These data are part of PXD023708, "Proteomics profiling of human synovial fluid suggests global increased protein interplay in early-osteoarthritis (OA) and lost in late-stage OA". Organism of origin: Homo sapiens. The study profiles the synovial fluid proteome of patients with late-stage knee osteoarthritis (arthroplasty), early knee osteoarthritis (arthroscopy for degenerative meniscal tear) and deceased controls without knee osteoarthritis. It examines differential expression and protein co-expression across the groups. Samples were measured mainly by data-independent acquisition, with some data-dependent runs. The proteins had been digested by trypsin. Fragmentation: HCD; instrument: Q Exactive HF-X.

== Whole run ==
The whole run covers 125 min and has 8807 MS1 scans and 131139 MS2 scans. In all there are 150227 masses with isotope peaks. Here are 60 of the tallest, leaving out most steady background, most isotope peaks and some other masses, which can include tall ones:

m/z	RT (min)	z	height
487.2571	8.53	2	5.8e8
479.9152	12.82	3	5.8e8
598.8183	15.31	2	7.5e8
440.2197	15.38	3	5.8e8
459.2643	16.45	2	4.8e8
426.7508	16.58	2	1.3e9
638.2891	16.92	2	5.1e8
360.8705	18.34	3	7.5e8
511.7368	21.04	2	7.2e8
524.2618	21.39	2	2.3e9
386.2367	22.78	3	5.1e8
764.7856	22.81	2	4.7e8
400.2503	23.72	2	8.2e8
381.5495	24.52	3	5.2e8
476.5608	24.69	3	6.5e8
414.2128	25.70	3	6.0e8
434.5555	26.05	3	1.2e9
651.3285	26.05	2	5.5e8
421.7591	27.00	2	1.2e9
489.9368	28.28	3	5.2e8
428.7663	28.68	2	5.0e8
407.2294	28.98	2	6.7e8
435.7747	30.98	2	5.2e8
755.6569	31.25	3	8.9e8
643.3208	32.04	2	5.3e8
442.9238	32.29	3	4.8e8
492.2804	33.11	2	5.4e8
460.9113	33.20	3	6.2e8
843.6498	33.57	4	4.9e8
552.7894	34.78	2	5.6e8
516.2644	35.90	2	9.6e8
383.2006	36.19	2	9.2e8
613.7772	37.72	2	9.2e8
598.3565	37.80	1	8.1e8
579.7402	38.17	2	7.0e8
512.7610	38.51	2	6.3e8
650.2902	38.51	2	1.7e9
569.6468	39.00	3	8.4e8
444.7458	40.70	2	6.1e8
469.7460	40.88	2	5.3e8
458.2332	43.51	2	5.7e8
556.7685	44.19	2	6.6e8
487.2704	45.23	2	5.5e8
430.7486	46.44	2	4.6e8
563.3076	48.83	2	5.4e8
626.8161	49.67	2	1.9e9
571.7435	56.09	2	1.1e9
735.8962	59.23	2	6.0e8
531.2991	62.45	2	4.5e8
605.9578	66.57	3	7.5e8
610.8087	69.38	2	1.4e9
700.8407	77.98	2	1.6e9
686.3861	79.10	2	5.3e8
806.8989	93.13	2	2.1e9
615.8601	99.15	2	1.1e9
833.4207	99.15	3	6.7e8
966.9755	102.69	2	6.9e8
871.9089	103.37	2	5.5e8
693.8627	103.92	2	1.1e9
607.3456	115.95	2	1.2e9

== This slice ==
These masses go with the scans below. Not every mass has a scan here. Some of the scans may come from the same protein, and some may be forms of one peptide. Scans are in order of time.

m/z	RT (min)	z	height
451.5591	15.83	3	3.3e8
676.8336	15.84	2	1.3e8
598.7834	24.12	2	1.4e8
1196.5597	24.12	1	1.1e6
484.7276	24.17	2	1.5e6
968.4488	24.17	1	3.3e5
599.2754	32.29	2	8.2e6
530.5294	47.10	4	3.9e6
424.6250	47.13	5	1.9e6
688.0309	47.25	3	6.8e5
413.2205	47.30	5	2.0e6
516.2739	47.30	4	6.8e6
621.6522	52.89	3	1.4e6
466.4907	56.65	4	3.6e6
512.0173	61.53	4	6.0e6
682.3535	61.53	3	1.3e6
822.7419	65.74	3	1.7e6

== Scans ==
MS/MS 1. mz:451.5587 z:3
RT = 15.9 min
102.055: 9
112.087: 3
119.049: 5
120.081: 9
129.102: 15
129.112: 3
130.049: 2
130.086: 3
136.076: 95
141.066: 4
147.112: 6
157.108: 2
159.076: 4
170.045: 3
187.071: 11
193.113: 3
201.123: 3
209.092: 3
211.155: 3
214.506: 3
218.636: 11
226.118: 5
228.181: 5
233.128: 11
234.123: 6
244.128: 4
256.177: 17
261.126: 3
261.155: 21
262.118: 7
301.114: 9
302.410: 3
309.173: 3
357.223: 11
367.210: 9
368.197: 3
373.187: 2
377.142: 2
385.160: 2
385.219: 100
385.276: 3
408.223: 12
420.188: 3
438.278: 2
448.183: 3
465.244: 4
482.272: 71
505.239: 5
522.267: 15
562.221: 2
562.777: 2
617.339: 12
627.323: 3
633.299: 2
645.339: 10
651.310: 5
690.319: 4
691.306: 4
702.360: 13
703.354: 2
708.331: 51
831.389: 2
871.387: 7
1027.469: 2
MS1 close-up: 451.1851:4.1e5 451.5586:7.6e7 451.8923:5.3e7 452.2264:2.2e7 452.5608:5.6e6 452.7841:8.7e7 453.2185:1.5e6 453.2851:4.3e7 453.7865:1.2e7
Peak identities: imm. E = 102.055, imm. R-NH3 = 112.087, b2-NH3++ = 120.081, y1-H2O+ = 129.102, a1+ = 129.112, y1-NH3+ = 130.086, imm. Y = 136.076, y1+ = 147.112, internal GE-CO = 159.076, internal GE = 187.071, b3++ = 193.113, a2+ = 228.181, b4-NH3++ = 233.128, internal NF-CO = 234.123, y2-NH3+ = 244.128, b2+ = 256.177, y2+ = 261.155, internal NF = 262.118, internal GEN = 301.114, a3+ = 357.223, b3-H2O+ = 367.210, b3-NH3+ = 368.197, b3+ = 385.219, y3+ = 408.223, internal GENF = 448.183, b4-NH3+ = 465.244, b4+ = 482.272, y4-NH3+ = 505.239, y4+ = 522.267, a5+ = 617.339, b5-H2O+ = 627.323, y5-H2O+ = 633.299, b5+ = 645.339, y5+ = 651.310, y6-H2O+ = 690.319, y6-NH3+ = 691.306, b6+ = 702.360, y6+ = 708.331, y7+ = 871.387
Peptide: RVEPYGENFNK
Estimated confidence: 99%
Other contenders: none in contention
Protein: Apolipoprotein A-IV (APOA4, P06727)

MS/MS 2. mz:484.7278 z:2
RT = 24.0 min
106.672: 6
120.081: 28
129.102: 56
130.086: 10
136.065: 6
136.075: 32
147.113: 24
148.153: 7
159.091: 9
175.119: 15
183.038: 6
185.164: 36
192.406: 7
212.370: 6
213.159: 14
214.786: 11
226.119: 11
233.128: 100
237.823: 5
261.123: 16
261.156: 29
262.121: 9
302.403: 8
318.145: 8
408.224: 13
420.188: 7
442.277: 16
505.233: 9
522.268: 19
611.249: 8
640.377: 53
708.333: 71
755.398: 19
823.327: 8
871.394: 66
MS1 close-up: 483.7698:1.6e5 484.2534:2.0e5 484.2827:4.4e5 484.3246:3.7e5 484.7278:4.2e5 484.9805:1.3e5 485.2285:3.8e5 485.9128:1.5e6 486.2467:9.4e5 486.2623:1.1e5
Relative to scan 1, the neutral mass is about 384.21 Da lighter. The peaks in common include that scan's y1+, y2+, y3+, y4+, y6+ and y7+. Moved by the same mass: scan 1's b5+ to 261.123 (b2+ here), b6+ to 318.145 (b3+ here).
Peak identities: imm. F = 120.081, y1-H2O+ = 129.102, y1-NH3+ = 130.086, imm. Y = 136.075, y1+ = 147.113, a2+ = 233.128, b2+ = 261.123, y2+ = 261.156, b3+ = 318.145, y3+ = 408.224, y4+ = 522.268, y6+ = 708.333, y7+ = 871.394
Peptide: PYGENFNK
Estimated confidence: 99%
Other contenders: none in contention
Protein: Apolipoprotein A-IV (APOA4, P06727)

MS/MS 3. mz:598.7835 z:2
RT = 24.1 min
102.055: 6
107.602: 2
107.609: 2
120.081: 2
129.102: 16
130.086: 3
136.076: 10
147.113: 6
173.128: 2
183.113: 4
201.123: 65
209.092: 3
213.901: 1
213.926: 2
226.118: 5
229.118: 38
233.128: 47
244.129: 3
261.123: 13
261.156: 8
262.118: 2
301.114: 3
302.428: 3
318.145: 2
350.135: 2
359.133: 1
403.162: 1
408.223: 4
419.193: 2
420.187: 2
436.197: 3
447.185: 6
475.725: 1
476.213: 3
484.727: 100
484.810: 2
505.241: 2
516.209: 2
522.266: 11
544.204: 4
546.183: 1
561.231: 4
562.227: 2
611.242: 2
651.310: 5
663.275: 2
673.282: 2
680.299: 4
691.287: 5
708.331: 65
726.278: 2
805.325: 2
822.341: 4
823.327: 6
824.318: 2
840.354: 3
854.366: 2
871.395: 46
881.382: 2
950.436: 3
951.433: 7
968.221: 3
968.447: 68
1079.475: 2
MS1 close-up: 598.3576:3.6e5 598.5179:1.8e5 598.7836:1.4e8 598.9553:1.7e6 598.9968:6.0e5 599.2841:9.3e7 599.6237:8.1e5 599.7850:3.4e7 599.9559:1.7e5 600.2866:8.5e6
Relative to scan 1, the neutral mass is about 156.10 Da lighter. Shared peaks include scan 1's y1+, y2+, y3+, y4+, y5+, y6+ and y7+. Moved by the same mass: that scan's b3+ to 229.118 (b2+ here).
Peak identities: imm. E = 102.055, imm. F = 120.081, y1-H2O+ = 129.102, y1-NH3+ = 130.086, imm. Y = 136.076, y1+ = 147.113, a2+ = 201.123, b2+ = 229.118, internal PY-CO = 233.128, y2-NH3+ = 244.129, internal PY = 261.123, y2+ = 261.156, internal NF = 262.118, internal GEN = 301.114, internal PYG = 318.145, internal YGE = 350.135, y3+ = 408.223, y7++ = 436.197, internal EPYG = 447.185, y8-H2O++ = 475.725, y8-NH3++ = 476.213, y8++ = 484.727, y4-NH3+ = 505.241, y4+ = 522.266, internal PYGEN = 561.231, y5+ = 651.310, y6+ = 708.331, y7-NH3+ = 854.366, y7+ = 871.395, y8-H2O+ = 950.436, y8+ = 968.447, y9-H2O+ = 1079.475
Peptide: VEPYGENFNK
Estimated confidence: 99%
Other contenders: none in contention
Protein: Apolipoprotein A-IV (APOA4, P06727)

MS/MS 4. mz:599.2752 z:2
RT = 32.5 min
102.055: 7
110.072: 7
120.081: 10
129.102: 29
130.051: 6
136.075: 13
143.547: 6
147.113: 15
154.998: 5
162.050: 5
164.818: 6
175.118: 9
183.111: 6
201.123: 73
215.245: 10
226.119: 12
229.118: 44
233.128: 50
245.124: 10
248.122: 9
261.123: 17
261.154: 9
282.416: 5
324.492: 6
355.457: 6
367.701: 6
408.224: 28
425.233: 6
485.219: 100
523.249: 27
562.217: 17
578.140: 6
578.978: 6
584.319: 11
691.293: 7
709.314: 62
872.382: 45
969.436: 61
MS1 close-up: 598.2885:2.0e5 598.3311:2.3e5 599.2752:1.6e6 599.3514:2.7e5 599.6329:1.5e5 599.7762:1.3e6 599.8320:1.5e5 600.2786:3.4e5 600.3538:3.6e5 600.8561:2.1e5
Relative to scan 3, this peptide measures about 0.98 Da heavier. Shared peaks include scan 3's b2+, y1+, y2+ and y3+. Shifted by that mass, divided by the ion's charge: scan 3's y4+ to 523.249, y6+ to 709.314, y7+ to 872.382, y8+ to 969.436, y8++ to 485.219.
Peak identities: imm. E = 102.055, imm. F = 120.081, y1-H2O+ = 129.102, imm. Y = 136.075, y1+ = 147.113, a2+ = 201.123, b2+ = 229.118, internal PY-CO = 233.128, internal PY = 261.123, y2+ = 261.154, y3+ = 408.224, y8++ = 485.219, y4+ = 523.249, internal PYGEN[Deamidated] = 562.217, y6+ = 709.314, y7+ = 872.382, y8+ = 969.436
Peptide: VEPYGEN[Deamidated]FNK
Estimated confidence: 98%
Other contenders: none in contention
Protein: Apolipoprotein A-IV (APOA4, P06727)

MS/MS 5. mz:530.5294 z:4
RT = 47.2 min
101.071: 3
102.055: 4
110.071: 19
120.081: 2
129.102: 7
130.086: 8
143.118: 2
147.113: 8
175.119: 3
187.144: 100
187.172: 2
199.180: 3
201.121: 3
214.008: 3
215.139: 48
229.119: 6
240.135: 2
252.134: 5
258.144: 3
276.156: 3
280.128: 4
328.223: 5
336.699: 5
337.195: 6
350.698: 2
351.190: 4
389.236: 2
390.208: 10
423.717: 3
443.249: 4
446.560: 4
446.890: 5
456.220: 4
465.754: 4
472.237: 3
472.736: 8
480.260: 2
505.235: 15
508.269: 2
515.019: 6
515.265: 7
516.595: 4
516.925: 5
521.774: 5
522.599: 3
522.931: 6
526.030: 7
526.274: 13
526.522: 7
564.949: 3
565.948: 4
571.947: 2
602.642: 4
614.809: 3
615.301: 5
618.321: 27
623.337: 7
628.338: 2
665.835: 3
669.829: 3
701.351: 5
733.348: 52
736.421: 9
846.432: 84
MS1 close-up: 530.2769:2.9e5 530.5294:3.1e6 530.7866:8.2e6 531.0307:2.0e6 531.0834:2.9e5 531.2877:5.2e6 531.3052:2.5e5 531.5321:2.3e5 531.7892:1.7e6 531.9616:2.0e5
Peak identities: a1+ = 101.071, imm. E = 102.055, imm. H = 110.071, b2-H2O++ = 120.081, y1-H2O+ = 129.102, y1-NH3+ = 130.086, y1+ = 147.113, b6+++ = 240.135, y2-H2O+ = 258.144, y2+ = 276.156, b6-H2O++ = 350.698, b6-NH3++ = 351.190, y3+ = 389.236, y8++ = 465.754, b9-H2O++ = 472.237, b9-NH3++ = 472.736, b10-H2O++ = 521.774, p-H2O++++ = 526.030, p-NH3++++ = 526.274, p-NH3++++ 13C = 526.522, y15+++ = 564.949, b12-H2O++ = 614.809, b12-NH3++ = 615.301, y5+ = 623.337, y12++ = 665.835, y13++ = 701.351, y6+ = 736.421
Peptide: QKLGPH[Carbamidomethyl]AGDVEGHLSFLEK
Estimated confidence: 50%
Other contenders: QK[Carbamidomethyl]LGPHAGDVEGHLSFLEK (prob. 15%)
Positional isomers that this scan does not fully resolve.
Protein: Apolipoprotein A-IV (APOA4, P06727), if the peptide is right

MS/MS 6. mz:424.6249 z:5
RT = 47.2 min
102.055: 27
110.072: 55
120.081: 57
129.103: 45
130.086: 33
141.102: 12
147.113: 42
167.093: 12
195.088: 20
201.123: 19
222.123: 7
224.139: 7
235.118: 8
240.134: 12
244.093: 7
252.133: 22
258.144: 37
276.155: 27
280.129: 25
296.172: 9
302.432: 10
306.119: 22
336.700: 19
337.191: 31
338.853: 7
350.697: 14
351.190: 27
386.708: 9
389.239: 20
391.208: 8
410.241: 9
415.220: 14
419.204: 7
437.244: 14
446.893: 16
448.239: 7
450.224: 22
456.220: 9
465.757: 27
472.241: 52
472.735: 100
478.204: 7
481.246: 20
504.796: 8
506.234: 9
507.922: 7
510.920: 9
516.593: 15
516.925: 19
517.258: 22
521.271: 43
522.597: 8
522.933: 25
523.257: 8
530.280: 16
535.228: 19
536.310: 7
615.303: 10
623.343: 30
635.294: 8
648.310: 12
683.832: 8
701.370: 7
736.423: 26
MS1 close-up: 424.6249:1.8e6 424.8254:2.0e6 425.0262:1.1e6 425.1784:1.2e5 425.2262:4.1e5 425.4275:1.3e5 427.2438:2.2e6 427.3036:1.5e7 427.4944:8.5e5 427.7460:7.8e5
Peak identities: imm. E = 102.055, imm. H = 110.072, imm. F = 120.081, y1-H2O+ = 129.103, y1-NH3+ = 130.086, y1+ = 147.113, internal GH-CO = 167.093, internal GH = 195.088, internal LS = 201.123, internal PH = 235.118, b6+++ = 240.134, internal AGD = 244.093, y2-H2O+ = 258.144, y2+ = 276.155, b2-H2O+ = 296.172, b6-H2O++ = 350.697, b6-NH3++ = 351.190, b7-NH3++ = 386.708, y3+ = 389.239, b3-NH3+ = 410.241, b8-NH3++ = 415.220, y7++ = 437.244, y8++ = 465.757, b9-H2O++ = 472.241, b9-NH3++ = 472.735, internal PHAGD = 478.204, b9++ = 481.246, y9-H2O++ = 521.271, y9++ = 530.280, y4+ = 536.310, b12-NH3++ = 615.303, y5+ = 623.343, b13-NH3++ = 683.832, b6-NH3+ = 701.370, y6+ = 736.423
Peptide: QK[Carbamidomethyl]LGPHAGDVEGHLSFLEK
Estimated confidence: 40%
Other contenders: QKLGPH[Carbamidomethyl]AGDVEGHLSFLEK (prob. 30%)
Positional isomers that this scan does not fully resolve.
Protein: Apolipoprotein A-IV (APOA4, P06727), if the peptide is right

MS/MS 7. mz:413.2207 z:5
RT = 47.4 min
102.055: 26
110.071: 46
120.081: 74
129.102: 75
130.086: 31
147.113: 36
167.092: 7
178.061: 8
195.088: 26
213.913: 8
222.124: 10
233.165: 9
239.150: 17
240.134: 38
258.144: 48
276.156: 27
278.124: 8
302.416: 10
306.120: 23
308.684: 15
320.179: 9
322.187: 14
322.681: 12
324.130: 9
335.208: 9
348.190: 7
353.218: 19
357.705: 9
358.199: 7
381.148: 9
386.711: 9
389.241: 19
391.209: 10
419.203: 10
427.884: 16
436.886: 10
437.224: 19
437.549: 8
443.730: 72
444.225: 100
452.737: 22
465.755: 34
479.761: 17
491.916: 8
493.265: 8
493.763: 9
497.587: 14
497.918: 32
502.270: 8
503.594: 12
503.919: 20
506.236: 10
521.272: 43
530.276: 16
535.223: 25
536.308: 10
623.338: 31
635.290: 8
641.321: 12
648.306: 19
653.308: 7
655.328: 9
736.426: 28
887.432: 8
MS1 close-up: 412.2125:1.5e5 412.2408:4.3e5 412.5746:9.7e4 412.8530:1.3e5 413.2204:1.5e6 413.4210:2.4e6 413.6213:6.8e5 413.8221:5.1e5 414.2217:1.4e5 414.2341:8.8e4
Peak identities: imm. E = 102.055, imm. H = 110.071, b2-H2O++ = 120.081, y1-H2O+ = 129.102, y1-NH3+ = 130.086, y1+ = 147.113, internal GH-CO = 167.092, internal GH = 195.088, b2-H2O+ = 239.150, b2-NH3+ = 240.134, y2-H2O+ = 258.144, y2+ = 276.156, internal EGH-H2O = 306.120, b6-H2O++ = 322.187, b6-NH3++ = 322.681, internal EGH = 324.130, internal LSF = 348.190, b3-NH3+ = 353.218, b7-H2O++ = 357.705, b7-NH3++ = 358.199, b8-NH3++ = 386.711, y3+ = 389.241, b9-H2O++ = 443.730, y12+++ = 444.225, b9++ = 452.737, y8++ = 465.755, b10-H2O++ = 493.265, b10-H2O++ 13C = 493.763, b10++ = 502.270, y9-H2O++ = 521.272, y9++ = 530.276, y4+ = 536.308, y5+ = 623.338, y6+ = 736.426, b9-NH3+ = 887.432
Peptide: QKLGPHAGDVEGHLSFLEK
Estimated confidence: 99%
Other contenders: none in contention
Protein: Apolipoprotein A-IV (APOA4, P06727)

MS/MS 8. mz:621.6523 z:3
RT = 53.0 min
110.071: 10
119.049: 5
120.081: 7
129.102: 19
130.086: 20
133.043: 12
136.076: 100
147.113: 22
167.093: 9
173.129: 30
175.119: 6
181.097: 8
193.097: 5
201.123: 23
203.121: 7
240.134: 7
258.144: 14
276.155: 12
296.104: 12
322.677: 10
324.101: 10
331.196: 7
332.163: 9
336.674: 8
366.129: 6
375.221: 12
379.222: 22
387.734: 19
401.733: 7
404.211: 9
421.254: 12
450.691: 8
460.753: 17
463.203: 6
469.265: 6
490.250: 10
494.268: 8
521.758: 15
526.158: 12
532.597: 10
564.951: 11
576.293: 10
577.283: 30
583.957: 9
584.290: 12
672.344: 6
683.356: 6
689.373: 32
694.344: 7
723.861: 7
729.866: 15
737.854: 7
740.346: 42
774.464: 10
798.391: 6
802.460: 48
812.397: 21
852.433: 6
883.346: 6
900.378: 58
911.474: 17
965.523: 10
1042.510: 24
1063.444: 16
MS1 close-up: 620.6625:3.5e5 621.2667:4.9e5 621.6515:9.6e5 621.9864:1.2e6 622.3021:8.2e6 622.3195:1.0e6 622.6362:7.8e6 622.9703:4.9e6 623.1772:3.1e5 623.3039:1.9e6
Peak identities: imm. H = 110.071, imm. F = 120.081, y1-H2O+ = 129.102, y1-NH3+ = 130.086, y1+ = 147.113, y2-H2O+ = 258.144, y2+ = 276.155, y8++ = 494.268, y14+++ = 532.597, y15+++ = 564.951, y16+++ = 583.957, y16+++ 13C = 584.290, y12++ = 694.344, y13++ = 729.866, b14++ = 737.854, y14++ = 798.391
Peptide: LGPHAGDVEGH[Carbamidomethyl]LSFLEK
Estimated confidence: 35%
Other contenders: none in contention
Protein: Apolipoprotein A-IV (APOA4, P06727), if the peptide is right

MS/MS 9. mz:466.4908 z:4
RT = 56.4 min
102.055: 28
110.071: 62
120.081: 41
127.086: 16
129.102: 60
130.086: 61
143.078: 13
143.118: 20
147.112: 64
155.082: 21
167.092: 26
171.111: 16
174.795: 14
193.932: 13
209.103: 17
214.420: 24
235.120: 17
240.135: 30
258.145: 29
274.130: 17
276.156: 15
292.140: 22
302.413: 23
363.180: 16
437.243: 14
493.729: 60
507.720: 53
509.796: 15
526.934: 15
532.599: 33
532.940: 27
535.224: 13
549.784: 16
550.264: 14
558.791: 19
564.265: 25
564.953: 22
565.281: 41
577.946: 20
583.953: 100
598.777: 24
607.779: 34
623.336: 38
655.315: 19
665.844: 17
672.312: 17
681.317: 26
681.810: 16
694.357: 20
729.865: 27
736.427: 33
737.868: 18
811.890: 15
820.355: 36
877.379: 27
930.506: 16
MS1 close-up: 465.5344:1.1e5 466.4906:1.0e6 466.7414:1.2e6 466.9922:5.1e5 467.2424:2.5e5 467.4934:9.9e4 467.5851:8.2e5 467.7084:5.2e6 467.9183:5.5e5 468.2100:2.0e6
Peak identities: imm. E = 102.055, imm. H = 110.071, imm. F = 120.081, internal GP-CO = 127.086, y1-H2O+ = 129.102, y1-NH3+ = 130.086, a2+ = 143.118, y1+ = 147.112, internal GP = 155.082, b2+ = 171.111, internal HA = 209.103, internal PH = 235.120, y2-H2O+ = 258.145, y2+ = 276.156, internal GPH = 292.140, internal GPHA = 363.180, y7++ = 437.243, y14+++ = 532.599, y9-H2O++ = 549.784, y9++ = 558.791, b11++ = 564.265, y15+++ = 564.953, y16+++ = 583.953, y5+ = 623.336, b13-H2O++ = 655.315, y11++ = 665.844, y12++ = 694.357, y13++ = 729.865, y6+ = 736.427, b14++ = 737.868, y8+ = 930.506
Peptide: LGPHAGDVE[Carbamidomethyl]GHLSFLEK
Estimated confidence: 45%
Other contenders: LGPHAGDVEGH[Carbamidomethyl]LSFLEK (prob. 20%); LGPHAGD[Carbamidomethyl]VEGHLSFLEK (prob. 5%)
Positional isomers that this scan does not fully resolve.
Protein: Apolipoprotein A-IV (APOA4, P06727), if the peptide is right

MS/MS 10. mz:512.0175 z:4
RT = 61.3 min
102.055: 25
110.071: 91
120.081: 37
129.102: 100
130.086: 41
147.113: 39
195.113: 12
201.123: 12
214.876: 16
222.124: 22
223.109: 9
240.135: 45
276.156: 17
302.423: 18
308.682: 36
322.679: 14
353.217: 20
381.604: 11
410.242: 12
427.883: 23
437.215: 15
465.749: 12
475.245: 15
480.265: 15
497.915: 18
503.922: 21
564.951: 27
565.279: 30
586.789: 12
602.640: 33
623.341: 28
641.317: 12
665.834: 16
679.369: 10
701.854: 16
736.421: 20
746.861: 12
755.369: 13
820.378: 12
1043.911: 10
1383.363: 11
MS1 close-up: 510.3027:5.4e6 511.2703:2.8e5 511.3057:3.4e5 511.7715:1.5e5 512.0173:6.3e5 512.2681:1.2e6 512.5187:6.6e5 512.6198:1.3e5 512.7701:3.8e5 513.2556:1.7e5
Relative to scan 7, the neutral mass is about 17.03 Da lighter. Recurring here: that scan's y1+, y2+, y5+, y6+ and y8++.
Peak identities: imm. E = 102.055, imm. H = 110.071, imm. F = 120.081, y1-H2O+ = 129.102, y1-NH3+ = 130.086, y1+ = 147.113, internal LS = 201.123, b2-H2O+ = 222.124, b2-NH3+ = 223.109, b2+ = 240.135, y2+ = 276.156, b6++ = 322.679, b3+ = 353.217, b4+ = 410.242, b13+++ = 437.215, y8++ = 465.749, b15+++ = 503.922, y16+++ = 564.951, b12++ = 586.789, y17+++ = 602.640, y5+ = 623.341, y12++ = 665.834, y6+ = 736.421, b15-NH3++ = 746.861, b15++ = 755.369
Peptide: [Gln->pyro-Glu]-QKLGPHAGDVEGHLSFLEK
Estimated confidence: 99%
Other contenders: none in contention
Protein: Apolipoprotein A-IV (APOA4, P06727)

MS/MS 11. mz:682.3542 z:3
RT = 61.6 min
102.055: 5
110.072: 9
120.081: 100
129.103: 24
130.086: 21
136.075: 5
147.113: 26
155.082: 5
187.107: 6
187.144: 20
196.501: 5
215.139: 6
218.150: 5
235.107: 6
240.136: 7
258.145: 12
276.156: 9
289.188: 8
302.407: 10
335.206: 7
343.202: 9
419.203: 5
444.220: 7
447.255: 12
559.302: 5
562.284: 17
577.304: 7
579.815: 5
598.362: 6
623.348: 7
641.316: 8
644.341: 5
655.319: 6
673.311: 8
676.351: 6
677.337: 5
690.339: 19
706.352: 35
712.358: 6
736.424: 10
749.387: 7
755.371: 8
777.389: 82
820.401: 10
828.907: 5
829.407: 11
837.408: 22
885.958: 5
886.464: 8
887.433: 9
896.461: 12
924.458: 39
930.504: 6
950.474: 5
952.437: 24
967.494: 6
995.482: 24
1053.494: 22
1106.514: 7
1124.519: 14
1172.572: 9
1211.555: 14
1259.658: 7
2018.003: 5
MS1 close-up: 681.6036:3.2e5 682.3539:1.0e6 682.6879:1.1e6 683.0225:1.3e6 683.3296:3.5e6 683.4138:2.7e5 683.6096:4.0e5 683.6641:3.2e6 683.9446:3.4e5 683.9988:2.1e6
The same neutral mass as scan 10, in a different charge state and at about the same time. Recurring here: scan 10's b2+, b15++, y1+, y2+, y5+ and y6+.
Peak identities: imm. E = 102.055, imm. H = 110.072, imm. F = 120.081, y1-H2O+ = 129.103, y1-NH3+ = 130.086, y1+ = 147.113, b2+ = 240.136, y2-H2O+ = 258.145, y2+ = 276.156, b3-H2O+ = 335.206, b9++ = 444.220, y10++ = 579.815, y5+ = 623.348, b6+ = 644.341, b13++ = 655.319, p-H2O+++ = 676.351, y6+ = 736.424, b15++ = 755.371, b16-NH3++ = 820.401, b16++ = 828.907, b9+ = 887.433, y8+ = 930.504, y18++ = 967.494, b12+ = 1172.572
Peptide: [Gln->pyro-Glu]-QKLGPHAGDVEGHLSFLEK
Estimated confidence: 99%
Other contenders: none in contention
Protein: Apolipoprotein A-IV (APOA4, P06727)
Likely interfering peptide: RLYGSEAFATDFQDSAAAK, 3+, precursor 683.33. Ions: y2+ = 218.150, y3+ = 289.188, y5+ = 447.255, y6+ = 562.284, y7+ = 690.339, b6+ = 706.352, b7+ = 777.389, y8+ = 837.408, b8+ = 924.458, y9+ = 952.437, y11+ = 1124.519

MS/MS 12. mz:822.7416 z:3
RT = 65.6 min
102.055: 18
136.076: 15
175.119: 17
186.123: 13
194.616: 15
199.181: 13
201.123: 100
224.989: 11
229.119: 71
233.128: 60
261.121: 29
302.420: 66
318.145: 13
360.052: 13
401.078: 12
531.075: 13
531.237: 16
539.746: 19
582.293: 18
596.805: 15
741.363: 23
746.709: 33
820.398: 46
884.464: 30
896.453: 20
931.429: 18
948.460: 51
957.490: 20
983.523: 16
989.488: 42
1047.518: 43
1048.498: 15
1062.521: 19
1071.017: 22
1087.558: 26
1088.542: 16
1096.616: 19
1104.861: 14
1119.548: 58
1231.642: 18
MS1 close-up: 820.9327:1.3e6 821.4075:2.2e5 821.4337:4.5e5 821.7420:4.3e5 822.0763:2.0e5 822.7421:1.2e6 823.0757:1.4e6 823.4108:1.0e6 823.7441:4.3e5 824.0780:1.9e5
Peak identities: imm. E = 102.055, imm. Y = 136.076, y1+ = 175.119, a2+ = 201.123, b2+ = 229.119, internal PY-CO = 233.128, internal PY = 261.121, internal PYG = 318.145, y6+ = 820.398, y14++ = 896.453, y7-NH3+ = 931.429, y7+ = 948.460, y16-CH4SO++ = 957.490, y8-CH4SO+ = 983.523, y16++ = 989.488, y8+ = 1047.518, y17-NH3++ = 1062.521, y17++ = 1071.017, y18++ = 1119.548, y10+ = 1231.642
Peptide: VEPYGENFNK[Carbamidomethyl]ALVQQM[Oxidation]EQLR
Estimated confidence: 35%
Other contenders: none in contention
Protein: Apolipoprotein A-IV (APOA4, P06727), if the peptide is right

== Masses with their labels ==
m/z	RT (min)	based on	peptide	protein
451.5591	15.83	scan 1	RVEPYGENFNK	APOA4
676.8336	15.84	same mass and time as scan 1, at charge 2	RVEPYGENFNK	APOA4
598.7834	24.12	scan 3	VEPYGENFNK	APOA4
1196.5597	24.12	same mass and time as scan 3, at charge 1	VEPYGENFNK	APOA4
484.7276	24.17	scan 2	PYGENFNK	APOA4
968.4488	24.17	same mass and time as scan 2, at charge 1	PYGENFNK	APOA4
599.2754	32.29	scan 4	VEPYGEN[Deamidated]FNK	APOA4
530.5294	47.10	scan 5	QKLGPH[Carbamidomethyl]AGDVEGHLSFLEK (uncertain)	APOA4, if the peptide is right
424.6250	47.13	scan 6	QK[Carbamidomethyl]LGPHAGDVEGHLSFLEK (only a guess)	APOA4, if the peptide is right
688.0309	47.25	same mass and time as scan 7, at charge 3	QKLGPHAGDVEGHLSFLEK	APOA4
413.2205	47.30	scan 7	QKLGPHAGDVEGHLSFLEK	APOA4
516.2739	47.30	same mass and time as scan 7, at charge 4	QKLGPHAGDVEGHLSFLEK	APOA4
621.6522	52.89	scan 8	LGPHAGDVEGH[Carbamidomethyl]LSFLEK (only a guess)	APOA4, if the peptide is right
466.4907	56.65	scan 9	LGPHAGDVE[Carbamidomethyl]GHLSFLEK (only a guess)	APOA4, if the peptide is right
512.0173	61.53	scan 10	[Gln->pyro-Glu]-QKLGPHAGDVEGHLSFLEK	APOA4
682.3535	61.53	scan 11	[Gln->pyro-Glu]-QKLGPHAGDVEGHLSFLEK	APOA4
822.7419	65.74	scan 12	VEPYGENFNK[Carbamidomethyl]ALVQQM[Oxidation]EQLR (only a guess)	APOA4, if the peptide is right

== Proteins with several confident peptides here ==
- Scans 1, 2, 3, 4, 7, 10 and 11: 4 peptides of Apolipoprotein A-IV (APOA4, P06727). These scans cover residues 306-316 and 327-345 of its 396 residues. Scans 5, 6, 8, 9 and 12 may belong here too.